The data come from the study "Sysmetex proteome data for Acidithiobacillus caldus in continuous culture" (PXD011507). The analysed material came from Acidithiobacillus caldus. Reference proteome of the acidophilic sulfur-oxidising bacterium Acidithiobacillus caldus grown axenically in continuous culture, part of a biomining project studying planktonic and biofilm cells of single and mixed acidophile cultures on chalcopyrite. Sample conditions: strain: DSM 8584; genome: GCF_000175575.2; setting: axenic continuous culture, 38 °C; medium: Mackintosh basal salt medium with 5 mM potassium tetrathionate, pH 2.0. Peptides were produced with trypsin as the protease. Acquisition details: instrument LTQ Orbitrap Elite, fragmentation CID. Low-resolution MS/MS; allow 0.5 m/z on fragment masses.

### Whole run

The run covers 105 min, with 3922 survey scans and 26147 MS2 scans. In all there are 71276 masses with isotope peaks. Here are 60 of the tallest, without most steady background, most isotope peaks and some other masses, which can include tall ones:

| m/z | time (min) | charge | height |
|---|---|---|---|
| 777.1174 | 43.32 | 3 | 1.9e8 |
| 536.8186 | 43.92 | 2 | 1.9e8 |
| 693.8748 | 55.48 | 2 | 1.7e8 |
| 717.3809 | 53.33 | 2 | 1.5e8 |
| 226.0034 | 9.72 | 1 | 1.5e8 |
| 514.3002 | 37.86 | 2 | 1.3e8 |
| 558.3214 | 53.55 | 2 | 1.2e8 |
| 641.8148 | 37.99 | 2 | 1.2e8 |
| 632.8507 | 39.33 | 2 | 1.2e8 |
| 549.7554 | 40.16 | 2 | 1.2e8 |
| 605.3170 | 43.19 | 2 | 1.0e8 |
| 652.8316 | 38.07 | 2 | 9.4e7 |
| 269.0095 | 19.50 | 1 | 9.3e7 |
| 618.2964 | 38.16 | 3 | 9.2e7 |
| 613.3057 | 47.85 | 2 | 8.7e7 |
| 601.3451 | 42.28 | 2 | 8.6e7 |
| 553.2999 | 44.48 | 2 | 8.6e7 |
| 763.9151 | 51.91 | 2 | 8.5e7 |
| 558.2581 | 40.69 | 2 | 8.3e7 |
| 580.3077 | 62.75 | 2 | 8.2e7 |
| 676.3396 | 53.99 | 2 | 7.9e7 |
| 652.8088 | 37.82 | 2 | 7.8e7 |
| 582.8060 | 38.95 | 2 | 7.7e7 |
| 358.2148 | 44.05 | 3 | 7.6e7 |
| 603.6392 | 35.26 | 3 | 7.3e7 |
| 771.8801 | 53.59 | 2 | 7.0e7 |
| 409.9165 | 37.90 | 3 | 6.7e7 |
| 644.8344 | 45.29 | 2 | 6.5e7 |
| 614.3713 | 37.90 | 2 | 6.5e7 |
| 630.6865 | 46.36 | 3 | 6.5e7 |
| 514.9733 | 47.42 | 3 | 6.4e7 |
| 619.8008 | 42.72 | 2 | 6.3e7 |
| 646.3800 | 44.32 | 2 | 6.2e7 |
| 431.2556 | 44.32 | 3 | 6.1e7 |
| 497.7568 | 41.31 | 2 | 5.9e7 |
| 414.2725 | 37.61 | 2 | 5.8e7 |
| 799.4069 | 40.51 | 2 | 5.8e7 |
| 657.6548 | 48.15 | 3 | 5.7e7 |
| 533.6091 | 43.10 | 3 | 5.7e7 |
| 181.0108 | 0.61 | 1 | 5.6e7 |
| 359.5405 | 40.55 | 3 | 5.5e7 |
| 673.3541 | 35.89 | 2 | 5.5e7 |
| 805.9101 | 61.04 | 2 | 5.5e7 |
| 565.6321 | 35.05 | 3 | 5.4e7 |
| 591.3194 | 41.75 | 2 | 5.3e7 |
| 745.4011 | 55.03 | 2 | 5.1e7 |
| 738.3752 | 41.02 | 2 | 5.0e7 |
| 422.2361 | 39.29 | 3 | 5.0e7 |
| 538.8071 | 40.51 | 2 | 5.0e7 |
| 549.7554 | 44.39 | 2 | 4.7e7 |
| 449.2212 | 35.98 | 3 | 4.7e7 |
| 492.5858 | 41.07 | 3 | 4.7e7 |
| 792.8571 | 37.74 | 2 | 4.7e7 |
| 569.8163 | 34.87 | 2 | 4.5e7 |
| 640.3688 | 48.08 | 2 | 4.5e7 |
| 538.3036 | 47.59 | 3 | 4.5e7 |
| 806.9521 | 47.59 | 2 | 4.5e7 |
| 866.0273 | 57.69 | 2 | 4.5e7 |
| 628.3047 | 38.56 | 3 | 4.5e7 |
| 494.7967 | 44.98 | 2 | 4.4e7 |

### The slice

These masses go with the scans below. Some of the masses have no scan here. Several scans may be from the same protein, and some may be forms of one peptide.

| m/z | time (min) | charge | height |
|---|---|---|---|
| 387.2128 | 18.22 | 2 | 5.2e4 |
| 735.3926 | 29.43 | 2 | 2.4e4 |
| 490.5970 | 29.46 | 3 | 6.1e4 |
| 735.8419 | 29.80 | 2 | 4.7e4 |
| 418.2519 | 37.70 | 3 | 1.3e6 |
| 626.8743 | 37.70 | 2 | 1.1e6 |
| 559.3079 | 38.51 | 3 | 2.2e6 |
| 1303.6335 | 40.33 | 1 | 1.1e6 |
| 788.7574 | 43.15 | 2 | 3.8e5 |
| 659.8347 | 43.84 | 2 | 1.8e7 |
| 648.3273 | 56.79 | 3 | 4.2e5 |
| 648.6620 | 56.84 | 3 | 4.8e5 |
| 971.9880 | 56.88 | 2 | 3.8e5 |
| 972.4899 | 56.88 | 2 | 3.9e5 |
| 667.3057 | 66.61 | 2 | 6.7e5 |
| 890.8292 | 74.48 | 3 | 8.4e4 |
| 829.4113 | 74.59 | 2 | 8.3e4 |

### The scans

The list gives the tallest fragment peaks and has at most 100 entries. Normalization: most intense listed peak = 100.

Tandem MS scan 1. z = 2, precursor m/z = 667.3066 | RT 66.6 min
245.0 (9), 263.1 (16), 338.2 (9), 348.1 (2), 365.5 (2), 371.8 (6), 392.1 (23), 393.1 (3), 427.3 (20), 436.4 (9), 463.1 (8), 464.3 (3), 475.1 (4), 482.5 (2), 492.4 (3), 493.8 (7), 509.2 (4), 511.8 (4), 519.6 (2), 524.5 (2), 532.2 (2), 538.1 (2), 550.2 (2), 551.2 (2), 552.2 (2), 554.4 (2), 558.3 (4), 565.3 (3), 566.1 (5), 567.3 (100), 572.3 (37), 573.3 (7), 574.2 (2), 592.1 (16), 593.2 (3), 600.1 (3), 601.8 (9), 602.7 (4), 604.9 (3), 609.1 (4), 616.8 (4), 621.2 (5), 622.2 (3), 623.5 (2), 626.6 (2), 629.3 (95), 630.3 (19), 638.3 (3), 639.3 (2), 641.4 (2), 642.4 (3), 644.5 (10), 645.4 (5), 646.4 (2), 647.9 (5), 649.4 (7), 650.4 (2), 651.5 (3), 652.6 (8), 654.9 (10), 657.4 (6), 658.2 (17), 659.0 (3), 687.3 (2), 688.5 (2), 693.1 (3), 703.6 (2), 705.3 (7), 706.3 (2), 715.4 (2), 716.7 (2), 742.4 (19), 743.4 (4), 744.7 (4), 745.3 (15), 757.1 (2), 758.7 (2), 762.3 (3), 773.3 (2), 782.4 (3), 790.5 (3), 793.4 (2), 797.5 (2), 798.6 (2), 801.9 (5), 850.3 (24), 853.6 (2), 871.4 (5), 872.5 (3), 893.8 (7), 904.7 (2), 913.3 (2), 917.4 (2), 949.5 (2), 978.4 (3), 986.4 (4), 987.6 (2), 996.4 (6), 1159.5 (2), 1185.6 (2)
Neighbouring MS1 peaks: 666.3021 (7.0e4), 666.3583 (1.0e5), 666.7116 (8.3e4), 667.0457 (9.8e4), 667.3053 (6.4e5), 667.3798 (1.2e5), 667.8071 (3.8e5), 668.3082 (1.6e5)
Proposed peptide: unknown

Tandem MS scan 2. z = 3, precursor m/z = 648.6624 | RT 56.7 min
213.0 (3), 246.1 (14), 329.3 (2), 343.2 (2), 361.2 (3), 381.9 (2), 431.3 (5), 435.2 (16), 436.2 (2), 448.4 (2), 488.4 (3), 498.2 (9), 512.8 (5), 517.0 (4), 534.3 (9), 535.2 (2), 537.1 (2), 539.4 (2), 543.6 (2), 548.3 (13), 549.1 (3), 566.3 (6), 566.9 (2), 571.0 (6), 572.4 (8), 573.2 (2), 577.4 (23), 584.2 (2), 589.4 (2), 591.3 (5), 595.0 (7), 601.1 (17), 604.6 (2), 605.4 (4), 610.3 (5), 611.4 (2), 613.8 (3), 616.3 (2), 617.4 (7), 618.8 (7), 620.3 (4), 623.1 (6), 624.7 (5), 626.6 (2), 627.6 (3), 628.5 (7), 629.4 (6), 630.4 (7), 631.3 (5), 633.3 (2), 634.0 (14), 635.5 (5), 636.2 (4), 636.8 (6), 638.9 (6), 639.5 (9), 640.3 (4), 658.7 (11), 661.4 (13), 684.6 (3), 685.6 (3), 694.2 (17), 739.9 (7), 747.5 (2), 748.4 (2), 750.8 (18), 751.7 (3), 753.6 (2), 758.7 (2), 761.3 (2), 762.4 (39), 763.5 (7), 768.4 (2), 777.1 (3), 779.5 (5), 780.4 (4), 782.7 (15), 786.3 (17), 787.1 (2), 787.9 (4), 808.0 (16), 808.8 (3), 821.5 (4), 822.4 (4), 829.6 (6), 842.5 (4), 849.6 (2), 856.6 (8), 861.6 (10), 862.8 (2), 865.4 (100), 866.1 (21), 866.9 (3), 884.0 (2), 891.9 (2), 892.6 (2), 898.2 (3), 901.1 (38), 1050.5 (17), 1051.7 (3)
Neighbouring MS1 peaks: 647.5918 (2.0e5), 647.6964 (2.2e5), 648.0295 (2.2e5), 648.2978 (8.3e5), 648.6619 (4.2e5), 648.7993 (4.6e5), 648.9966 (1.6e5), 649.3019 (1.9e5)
Proposed peptide: AAADGGNQDAREWLLDLK selected as M+1 (confidence 99%)
Protein: Uncharacterized protein (BAE27_11000, A0A1E7YLG2)
Assigned peaks: 488.4: y4 | 694.2: y11++ | 750.8: y12++ | 808.0: y14++ | 865.4: y15++ | 577.4: y15+++ | 901.1: y16++ | 601.1: y16+++ or y5

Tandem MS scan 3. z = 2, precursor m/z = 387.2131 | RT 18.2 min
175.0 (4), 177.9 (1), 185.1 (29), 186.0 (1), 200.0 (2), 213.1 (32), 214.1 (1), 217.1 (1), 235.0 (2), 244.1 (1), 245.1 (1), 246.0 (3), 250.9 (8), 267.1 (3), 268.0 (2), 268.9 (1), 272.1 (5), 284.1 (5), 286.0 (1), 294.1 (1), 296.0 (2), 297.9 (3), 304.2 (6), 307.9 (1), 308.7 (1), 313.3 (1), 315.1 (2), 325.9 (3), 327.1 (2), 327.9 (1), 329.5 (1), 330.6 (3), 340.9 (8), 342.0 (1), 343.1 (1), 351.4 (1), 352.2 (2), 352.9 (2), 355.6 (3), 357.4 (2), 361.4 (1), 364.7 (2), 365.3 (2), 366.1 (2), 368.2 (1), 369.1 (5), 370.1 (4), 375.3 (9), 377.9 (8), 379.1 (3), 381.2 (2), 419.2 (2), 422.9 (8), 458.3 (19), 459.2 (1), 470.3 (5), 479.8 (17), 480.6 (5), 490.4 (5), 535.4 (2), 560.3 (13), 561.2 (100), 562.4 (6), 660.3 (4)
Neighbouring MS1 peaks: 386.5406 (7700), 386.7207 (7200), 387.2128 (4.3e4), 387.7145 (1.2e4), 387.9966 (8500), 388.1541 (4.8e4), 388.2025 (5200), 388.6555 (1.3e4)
Proposed peptide: IVAADER (confidence 99%)
Protein: Universal stress protein (BAE27_03645, A0A1E7YQ51)
Assigned peaks: 175.0: y1 | 304.2: y2 | 419.2: y3 | 561.2: y5 | 660.3: y6 | 213.1: b2 | 284.1: b3 | 470.3: b5 | 185.1: a2 | 377.9: prec-H2O++ | 562.4: y5 13C

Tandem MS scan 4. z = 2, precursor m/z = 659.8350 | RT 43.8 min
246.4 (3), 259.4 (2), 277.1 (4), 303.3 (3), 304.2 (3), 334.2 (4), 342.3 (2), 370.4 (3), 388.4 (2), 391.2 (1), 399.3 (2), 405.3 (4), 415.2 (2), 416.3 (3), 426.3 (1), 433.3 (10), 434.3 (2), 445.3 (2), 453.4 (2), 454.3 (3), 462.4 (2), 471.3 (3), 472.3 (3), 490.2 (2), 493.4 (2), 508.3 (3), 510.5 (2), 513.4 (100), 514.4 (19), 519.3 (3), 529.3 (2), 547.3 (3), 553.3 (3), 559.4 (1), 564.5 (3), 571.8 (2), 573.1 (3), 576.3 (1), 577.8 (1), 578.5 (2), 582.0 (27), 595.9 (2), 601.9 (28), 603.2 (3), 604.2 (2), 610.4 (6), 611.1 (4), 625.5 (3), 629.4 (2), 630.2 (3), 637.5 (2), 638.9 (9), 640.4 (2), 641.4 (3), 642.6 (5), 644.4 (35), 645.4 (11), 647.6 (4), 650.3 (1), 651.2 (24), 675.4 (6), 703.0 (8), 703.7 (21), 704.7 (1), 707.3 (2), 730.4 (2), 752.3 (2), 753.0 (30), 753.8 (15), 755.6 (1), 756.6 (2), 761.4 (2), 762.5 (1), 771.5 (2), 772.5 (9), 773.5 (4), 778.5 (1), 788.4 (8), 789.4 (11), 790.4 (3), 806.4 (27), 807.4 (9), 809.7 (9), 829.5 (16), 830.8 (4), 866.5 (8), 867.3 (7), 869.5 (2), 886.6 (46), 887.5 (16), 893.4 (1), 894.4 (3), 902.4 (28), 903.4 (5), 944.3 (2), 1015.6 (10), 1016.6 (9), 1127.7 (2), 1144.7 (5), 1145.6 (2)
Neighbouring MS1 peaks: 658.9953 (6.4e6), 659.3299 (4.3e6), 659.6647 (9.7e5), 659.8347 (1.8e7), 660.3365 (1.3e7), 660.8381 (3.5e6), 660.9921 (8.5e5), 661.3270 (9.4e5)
Proposed peptide: VGFEGGQMPLQR (confidence 99%)
Protein: Large ribosomal subunit protein uL15 (rplO, A0A1E7YQM8)
Assigned peaks: 303.3: y2 | 416.3: y3 | 513.4: y4 | 644.4: y5 | 772.5: y6 | 829.5: y7 | 886.6: y8 | 1015.6: y9 | 508.3: y9++ | 582.0: y10++ | 610.4: y11++ | 304.2: b3 | 433.3: b4 | 547.3: b6 | 675.4: b7 | 806.4: b8 | 1016.6: b10 | 869.5: y8-NH3 | 529.3: b6-H2O | 788.4: b8-H2O | 789.4: b8-NH3 | 1127.7: b11-NH3 | 405.3: a4 | 519.3: a6 | 651.2: prec-H2O++ | 434.3: b4 13C | 514.4: y4 13C | 645.4: y5 13C | 773.5: y6 13C | 790.4: b8-NH3 13C | 807.4: b8 13C | 887.5: y8 13C

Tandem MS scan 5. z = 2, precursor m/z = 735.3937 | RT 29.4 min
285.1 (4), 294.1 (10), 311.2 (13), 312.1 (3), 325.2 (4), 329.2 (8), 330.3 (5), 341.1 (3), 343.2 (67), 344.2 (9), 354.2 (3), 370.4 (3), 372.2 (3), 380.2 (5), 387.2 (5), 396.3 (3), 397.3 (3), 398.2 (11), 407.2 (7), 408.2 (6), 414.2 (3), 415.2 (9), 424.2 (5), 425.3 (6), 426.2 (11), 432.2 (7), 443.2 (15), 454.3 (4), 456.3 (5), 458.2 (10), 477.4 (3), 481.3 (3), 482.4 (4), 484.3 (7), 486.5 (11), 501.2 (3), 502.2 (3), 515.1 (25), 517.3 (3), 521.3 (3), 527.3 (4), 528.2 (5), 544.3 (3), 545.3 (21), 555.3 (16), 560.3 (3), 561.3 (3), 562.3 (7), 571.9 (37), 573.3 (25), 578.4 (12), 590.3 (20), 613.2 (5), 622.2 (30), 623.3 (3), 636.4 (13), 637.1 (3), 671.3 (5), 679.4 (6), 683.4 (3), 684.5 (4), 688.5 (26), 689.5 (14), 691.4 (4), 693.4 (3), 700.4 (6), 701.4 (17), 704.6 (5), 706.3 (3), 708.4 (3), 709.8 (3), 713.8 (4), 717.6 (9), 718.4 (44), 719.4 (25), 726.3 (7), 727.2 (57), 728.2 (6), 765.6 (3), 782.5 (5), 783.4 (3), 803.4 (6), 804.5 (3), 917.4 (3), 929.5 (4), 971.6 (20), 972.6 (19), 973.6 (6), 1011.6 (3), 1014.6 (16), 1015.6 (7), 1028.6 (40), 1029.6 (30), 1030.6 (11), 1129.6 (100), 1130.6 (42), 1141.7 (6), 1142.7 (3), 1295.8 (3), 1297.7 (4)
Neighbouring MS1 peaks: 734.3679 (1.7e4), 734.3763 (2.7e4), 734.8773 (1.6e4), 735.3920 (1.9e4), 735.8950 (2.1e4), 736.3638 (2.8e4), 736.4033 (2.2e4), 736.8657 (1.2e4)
Proposed peptide: LNTIGPADGAKQER (confidence 99%)
Protein: Large ribosomal subunit protein uL15 (rplO, A0A1E7YQM8)
Assigned peaks: 432.2: y3 | 560.3: y4 | 688.5: y6 | 803.4: y7 | 971.6: y9 | 486.5: y9++ | 1028.6: y10 | 515.1: y10++ | 1141.7: y11 | 622.2: y12++ | 329.2: b3 | 782.5: b8 | 1295.8: b13 | 415.2: y3-NH3 | 1011.6: y10-NH3 | 311.2: b3-H2O | 424.2: b4-H2O | 425.3: b4-NH3 | 481.3: b5-H2O | 482.4: b5-NH3 | 578.4: b6-H2O | 689.5: y6 13C | 783.4: b8 13C | 804.5: y7 13C | 1029.6: y10 13C | 1142.7: y11 13C

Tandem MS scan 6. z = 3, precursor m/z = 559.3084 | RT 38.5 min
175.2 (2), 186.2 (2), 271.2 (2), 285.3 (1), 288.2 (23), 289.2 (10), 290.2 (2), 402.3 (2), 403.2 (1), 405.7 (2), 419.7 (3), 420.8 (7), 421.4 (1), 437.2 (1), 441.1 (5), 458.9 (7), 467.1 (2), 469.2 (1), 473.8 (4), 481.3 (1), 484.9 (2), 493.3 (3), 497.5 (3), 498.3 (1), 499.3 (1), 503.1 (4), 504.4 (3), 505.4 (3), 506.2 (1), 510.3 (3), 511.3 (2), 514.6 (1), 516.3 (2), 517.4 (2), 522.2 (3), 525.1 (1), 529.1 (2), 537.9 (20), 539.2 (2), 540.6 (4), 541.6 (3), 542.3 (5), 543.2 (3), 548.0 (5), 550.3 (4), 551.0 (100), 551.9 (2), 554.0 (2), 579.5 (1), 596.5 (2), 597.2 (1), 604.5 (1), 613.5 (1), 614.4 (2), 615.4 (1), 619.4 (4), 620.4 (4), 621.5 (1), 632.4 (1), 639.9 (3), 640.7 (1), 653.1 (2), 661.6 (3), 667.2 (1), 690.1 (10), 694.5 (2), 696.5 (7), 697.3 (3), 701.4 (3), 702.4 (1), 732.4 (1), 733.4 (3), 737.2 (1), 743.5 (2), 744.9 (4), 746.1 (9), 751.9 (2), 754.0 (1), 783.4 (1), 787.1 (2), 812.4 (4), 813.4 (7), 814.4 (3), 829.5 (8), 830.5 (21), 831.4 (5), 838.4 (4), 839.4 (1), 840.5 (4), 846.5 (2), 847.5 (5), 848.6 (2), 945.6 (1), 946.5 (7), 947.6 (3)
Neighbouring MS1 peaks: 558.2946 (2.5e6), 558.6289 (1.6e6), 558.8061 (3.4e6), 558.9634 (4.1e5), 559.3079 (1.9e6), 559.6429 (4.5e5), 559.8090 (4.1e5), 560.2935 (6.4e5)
Proposed peptide: none found

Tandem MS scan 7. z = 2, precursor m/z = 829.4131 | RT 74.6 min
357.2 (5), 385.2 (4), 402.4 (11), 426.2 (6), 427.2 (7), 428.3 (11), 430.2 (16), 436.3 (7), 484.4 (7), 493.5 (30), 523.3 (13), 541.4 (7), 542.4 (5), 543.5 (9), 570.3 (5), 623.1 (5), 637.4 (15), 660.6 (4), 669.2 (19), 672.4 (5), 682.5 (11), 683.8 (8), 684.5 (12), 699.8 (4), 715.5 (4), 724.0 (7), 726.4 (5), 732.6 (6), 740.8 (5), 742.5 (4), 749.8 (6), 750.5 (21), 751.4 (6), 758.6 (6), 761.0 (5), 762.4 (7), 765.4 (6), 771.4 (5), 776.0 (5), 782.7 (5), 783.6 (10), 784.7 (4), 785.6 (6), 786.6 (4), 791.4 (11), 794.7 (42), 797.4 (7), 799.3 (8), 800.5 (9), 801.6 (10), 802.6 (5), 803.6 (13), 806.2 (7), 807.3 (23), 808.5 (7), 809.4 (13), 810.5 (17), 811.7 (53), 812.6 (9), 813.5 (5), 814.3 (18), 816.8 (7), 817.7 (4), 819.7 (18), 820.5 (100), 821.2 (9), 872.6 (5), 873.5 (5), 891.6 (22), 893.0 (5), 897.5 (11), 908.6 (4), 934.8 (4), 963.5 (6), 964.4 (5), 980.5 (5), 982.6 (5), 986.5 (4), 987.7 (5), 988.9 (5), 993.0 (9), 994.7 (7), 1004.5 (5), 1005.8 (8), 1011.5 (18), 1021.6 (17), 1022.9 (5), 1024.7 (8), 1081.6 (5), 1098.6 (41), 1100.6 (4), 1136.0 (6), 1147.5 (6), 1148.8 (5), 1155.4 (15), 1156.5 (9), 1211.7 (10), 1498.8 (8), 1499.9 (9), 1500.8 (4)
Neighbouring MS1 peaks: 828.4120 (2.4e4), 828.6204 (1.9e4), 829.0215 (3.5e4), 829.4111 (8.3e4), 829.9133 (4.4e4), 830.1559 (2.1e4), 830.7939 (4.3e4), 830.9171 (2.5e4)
Proposed peptide: QGGGFLSNFLNSGFGR (confidence 99%)
Protein: Uncharacterized protein (BAE27_11000, A0A1E7YLG2)
Assigned peaks: 436.3: y4 | 523.3: y5 | 637.4: y6 | 750.5: y7 | 897.5: y8 | 1011.5: y9 | 1098.6: y10 | 1211.7: y11 | 765.4: y15++ | 908.6: b9 | 1021.6: b10 | 1081.6: y10-NH3 | 430.2: b5-NH3 | 543.5: b6-NH3 | 1004.5: b10-NH3 | 820.5: prec-H2O++ | 751.4: y7 13C

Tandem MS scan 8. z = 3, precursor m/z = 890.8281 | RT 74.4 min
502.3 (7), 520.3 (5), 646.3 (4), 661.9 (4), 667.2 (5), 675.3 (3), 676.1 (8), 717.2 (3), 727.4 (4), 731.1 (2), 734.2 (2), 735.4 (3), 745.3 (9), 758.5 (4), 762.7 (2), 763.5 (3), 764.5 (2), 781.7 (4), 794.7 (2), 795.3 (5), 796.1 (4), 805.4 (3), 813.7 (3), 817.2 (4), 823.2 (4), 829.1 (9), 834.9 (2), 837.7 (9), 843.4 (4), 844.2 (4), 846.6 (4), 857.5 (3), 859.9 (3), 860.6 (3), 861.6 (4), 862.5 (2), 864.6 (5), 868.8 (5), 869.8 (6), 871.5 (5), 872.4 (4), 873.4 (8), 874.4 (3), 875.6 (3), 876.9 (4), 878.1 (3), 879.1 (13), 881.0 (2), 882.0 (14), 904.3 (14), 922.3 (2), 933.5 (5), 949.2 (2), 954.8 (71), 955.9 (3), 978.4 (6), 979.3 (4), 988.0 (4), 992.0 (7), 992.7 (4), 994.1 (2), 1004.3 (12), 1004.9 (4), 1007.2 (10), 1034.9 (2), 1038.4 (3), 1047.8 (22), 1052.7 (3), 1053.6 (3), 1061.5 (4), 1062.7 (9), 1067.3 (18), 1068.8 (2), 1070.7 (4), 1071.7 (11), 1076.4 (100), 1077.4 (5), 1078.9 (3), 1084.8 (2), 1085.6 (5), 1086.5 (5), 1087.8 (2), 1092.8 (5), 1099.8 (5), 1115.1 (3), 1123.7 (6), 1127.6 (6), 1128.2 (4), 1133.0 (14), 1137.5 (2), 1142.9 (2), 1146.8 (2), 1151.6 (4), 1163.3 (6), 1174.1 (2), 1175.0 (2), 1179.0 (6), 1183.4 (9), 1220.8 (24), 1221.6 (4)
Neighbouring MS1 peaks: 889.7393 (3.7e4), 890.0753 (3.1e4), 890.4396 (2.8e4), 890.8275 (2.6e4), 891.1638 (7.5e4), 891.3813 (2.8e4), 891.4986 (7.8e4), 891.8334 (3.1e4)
Proposed peptide: AAYTLGSVTPLAVWLQTEKPAQIGR (confidence 90%)
Protein: Peptidase M23 (BAE27_07575, A0A1E7YN16)
Assigned peaks: 904.3: y16++ | 954.8: y17++ | 1004.3: y18++ | 1047.8: y19++ | 1076.4: y20++ | 1133.0: y21++ | 1183.4: y22++ | 520.3: b5 | 1067.3: y20-H2O++ | 745.3: b8-H2O

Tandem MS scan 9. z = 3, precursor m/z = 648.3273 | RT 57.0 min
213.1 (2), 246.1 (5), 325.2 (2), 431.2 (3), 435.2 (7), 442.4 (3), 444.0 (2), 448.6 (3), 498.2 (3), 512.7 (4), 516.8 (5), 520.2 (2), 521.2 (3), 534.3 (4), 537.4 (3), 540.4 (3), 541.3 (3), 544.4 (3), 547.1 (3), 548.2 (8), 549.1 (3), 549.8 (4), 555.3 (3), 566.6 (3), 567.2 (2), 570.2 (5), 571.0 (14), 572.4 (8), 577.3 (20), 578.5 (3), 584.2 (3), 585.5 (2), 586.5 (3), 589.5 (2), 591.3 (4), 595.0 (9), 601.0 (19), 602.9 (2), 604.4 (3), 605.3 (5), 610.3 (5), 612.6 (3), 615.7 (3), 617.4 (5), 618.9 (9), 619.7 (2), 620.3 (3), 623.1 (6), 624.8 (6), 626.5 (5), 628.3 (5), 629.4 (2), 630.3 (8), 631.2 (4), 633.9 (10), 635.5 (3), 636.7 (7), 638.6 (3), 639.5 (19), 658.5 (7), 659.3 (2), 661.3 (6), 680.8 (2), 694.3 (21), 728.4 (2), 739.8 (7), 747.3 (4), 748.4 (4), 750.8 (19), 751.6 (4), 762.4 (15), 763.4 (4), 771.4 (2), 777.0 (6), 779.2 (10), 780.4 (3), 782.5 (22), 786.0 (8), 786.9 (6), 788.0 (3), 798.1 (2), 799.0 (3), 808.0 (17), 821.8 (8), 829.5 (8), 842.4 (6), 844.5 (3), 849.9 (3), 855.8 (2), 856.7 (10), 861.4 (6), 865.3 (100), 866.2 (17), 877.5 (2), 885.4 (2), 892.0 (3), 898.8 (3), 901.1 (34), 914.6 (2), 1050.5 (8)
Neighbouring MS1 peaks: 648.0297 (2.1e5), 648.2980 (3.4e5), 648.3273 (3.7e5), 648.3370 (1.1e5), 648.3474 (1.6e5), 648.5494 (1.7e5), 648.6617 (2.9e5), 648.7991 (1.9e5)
Proposed peptide: AAADGGNQDAREWLLDLK (confidence 99%)
Protein: Uncharacterized protein (BAE27_11000, A0A1E7YLG2)
Assigned peaks: 694.3: y11++ | 750.8: y12++ | 779.2: y13++ | 808.0: y14++ | 865.3: y15++ | 901.1: y16++ | 856.7: y15-H2O++

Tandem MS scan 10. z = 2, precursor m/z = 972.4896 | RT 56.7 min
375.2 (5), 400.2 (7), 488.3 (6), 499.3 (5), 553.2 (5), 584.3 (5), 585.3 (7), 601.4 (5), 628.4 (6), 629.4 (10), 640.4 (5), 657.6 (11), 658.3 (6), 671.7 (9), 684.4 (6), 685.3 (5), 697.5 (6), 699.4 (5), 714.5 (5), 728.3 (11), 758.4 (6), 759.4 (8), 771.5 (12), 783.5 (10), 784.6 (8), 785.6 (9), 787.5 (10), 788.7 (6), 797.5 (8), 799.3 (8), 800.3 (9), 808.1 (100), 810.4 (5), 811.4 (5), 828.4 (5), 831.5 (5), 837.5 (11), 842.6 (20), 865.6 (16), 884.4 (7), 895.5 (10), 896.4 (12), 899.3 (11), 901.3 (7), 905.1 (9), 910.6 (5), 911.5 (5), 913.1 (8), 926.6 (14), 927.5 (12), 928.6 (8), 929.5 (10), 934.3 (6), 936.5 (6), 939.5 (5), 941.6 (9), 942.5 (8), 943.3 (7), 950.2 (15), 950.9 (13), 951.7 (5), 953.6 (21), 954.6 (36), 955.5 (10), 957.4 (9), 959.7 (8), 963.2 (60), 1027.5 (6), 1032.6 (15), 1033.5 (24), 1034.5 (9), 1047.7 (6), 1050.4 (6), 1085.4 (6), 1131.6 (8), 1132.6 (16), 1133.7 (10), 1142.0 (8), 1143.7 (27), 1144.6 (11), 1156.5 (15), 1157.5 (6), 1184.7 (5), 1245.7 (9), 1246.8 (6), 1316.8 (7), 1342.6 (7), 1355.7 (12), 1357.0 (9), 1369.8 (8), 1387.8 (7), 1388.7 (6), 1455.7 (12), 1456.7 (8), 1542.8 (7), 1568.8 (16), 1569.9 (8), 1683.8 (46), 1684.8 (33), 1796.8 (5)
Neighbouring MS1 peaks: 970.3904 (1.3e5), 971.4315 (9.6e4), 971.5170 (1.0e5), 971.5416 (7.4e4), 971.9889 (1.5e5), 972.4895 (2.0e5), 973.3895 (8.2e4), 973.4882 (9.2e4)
Proposed peptide: AAADGGNQDAREWLLDLK selected as M+1 (confidence 99%)
Protein: Uncharacterized protein (BAE27_11000, A0A1E7YLG2)
Assigned peaks: 375.2: y3 | 488.3: y4 | 601.4: y5 | 787.5: y6 | 1143.7: y9 | 808.1: y14++ | 865.6: y15++ | 936.5: y17++ | 800.3: b9 | 1027.5: b11 | 1156.5: b12 | 1342.6: b13 | 1455.7: b14 | 1568.8: b15 | 1683.8: b16 | 842.6: b16++ | 1796.8: b17 | 1369.8: y11-NH3 | 963.2: prec-H2O++ | 1144.6: y9 13C | 1157.5: b12 13C | 1456.7: b14 13C | 1569.9: b15 13C | 1684.8: b16 13C

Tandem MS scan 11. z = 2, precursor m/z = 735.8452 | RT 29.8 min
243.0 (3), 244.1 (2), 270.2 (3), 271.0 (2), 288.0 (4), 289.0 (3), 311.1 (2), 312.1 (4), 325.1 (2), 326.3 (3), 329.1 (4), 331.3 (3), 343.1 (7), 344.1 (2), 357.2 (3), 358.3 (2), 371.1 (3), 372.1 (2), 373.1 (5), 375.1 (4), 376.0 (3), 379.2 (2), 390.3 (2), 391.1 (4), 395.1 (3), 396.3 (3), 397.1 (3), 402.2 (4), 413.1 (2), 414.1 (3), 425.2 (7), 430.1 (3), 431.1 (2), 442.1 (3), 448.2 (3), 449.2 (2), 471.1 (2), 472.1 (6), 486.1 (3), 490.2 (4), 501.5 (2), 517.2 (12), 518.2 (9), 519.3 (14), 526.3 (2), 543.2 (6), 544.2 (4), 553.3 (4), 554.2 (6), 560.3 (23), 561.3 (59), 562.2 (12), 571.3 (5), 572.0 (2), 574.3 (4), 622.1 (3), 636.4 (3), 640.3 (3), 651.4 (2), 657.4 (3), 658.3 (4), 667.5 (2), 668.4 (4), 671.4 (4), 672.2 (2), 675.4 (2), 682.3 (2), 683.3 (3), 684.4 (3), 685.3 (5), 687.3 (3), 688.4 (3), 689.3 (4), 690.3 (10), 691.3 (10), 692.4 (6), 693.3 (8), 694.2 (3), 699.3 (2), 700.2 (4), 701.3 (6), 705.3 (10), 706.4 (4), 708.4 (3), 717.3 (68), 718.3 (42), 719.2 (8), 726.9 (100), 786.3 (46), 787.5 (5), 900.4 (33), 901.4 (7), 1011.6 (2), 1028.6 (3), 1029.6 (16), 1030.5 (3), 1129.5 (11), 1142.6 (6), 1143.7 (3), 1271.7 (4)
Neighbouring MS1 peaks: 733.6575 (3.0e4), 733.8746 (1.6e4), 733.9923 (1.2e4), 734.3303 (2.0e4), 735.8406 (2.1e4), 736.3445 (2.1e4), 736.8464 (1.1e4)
Proposed peptide: QAELENPDGDASPK (confidence 99%)
Protein: Transcription antitermination protein NusB (nusB, A0A1E7YLF1)
Assigned peaks: 331.3: y3 | 402.2: y4 | 517.2: y5 | 574.3: y6 | 689.3: y7 | 786.3: y8 | 900.4: y9 | 1029.6: y10 | 1142.6: y11 | 329.1: b3 | 442.1: b4 | 571.3: b5 | 685.3: b6 | 671.4: y7-H2O | 311.1: b3-H2O | 312.1: b3-NH3 | 425.2: b4-NH3 | 553.3: b5-H2O | 554.2: b5-NH3 | 668.4: b6-NH3 | 414.1: a4 | 543.2: a5 | 657.4: a6 | 726.9: prec-H2O++ | 787.5: y8 13C | 901.4: y9 13C | 1030.5: y10 13C | 1143.7: y11 13C

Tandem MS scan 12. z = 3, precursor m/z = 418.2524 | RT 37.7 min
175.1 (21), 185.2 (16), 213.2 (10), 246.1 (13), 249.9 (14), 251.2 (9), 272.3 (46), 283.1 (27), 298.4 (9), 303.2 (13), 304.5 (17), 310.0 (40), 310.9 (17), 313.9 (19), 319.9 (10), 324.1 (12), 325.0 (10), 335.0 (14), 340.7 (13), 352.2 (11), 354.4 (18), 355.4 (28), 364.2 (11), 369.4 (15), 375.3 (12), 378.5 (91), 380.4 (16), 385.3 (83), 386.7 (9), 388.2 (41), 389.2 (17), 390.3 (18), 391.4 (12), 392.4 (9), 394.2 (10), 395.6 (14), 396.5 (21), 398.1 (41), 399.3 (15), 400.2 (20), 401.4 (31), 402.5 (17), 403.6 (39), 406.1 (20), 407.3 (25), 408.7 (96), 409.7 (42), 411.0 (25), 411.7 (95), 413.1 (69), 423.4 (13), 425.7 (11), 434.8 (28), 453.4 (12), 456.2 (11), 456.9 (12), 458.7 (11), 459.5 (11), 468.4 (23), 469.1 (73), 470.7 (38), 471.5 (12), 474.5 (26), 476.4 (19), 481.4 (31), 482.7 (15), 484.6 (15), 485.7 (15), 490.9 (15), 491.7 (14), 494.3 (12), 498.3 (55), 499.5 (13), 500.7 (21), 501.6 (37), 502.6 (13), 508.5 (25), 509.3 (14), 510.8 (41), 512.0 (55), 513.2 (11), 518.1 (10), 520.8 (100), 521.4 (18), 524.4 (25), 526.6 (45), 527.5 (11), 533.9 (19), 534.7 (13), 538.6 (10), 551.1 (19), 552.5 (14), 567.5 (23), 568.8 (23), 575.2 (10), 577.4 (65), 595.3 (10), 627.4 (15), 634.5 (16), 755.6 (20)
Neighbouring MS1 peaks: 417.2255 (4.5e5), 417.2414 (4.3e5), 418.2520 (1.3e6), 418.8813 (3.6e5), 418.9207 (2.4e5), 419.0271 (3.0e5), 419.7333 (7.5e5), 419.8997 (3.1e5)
Proposed peptide: VLREQEILPR (confidence 99%)
Protein: Uncharacterized protein (BAE30_14240, A0A1E7YSC9)
Assigned peaks: 175.1: y1 | 272.3: y2 | 385.3: y3 | 627.4: y5 | 520.8: y8++ | 577.4: y9++ | 213.2: b2 | 313.9: b5++ | 185.2: a2 or b3++ | 378.5: y6++ or b6++ | 498.3: y4 or b4 | 755.6: y6 or b6

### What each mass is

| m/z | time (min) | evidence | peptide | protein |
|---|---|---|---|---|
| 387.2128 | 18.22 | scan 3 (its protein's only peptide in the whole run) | IVAADER | Universal stress protein (A0A1E7YQ51) (rests on one peptide) |
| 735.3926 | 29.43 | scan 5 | LNTIGPADGAKQER | rplO |
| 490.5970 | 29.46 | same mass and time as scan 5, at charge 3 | LNTIGPADGAKQER | rplO |
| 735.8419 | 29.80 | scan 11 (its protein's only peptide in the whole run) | QAELENPDGDASPK | nusB (rests on one peptide) |
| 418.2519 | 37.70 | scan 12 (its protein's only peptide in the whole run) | VLREQEILPR | Uncharacterized protein (A0A1E7YSC9) (rests on one peptide) |
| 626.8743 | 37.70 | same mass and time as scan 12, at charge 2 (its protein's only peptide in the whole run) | VLREQEILPR | Uncharacterized protein (A0A1E7YSC9) (rests on one peptide) |
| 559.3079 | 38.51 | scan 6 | unlabelled | - |
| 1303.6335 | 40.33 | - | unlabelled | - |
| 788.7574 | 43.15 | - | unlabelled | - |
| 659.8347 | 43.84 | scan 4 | VGFEGGQMPLQR | rplO |
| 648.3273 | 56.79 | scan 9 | AAADGGNQDAREWLLDLK | Uncharacterized protein (A0A1E7YLG2) |
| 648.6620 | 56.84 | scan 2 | AAADGGNQDAREWLLDLK selected as M+1 | Uncharacterized protein (A0A1E7YLG2) |
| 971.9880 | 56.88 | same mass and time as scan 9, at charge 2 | AAADGGNQDAREWLLDLK | Uncharacterized protein (A0A1E7YLG2) |
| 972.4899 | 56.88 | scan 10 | AAADGGNQDAREWLLDLK selected as M+1 | Uncharacterized protein (A0A1E7YLG2) |
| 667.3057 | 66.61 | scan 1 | unlabelled | - |
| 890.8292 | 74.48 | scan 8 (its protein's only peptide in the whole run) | AAYTLGSVTPLAVWLQTEKPAQIGR | Peptidase M23 (A0A1E7YN16) (rests on one peptide) |
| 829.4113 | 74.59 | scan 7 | QGGGFLSNFLNSGFGR | Uncharacterized protein (A0A1E7YLG2) |

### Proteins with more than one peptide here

- Scans 2, 7, 9 and 10: 2 peptides of Uncharacterized protein (BAE27_11000, A0A1E7YLG2). These scans cover residues 33-50 and 103-118 of its 137 residues.
- Scans 4 and 5: 2 peptides of Large ribosomal subunit protein uL15 (rplO, A0A1E7YQM8). These scans cover residues 3-16 and 48-59 of its 145 residues.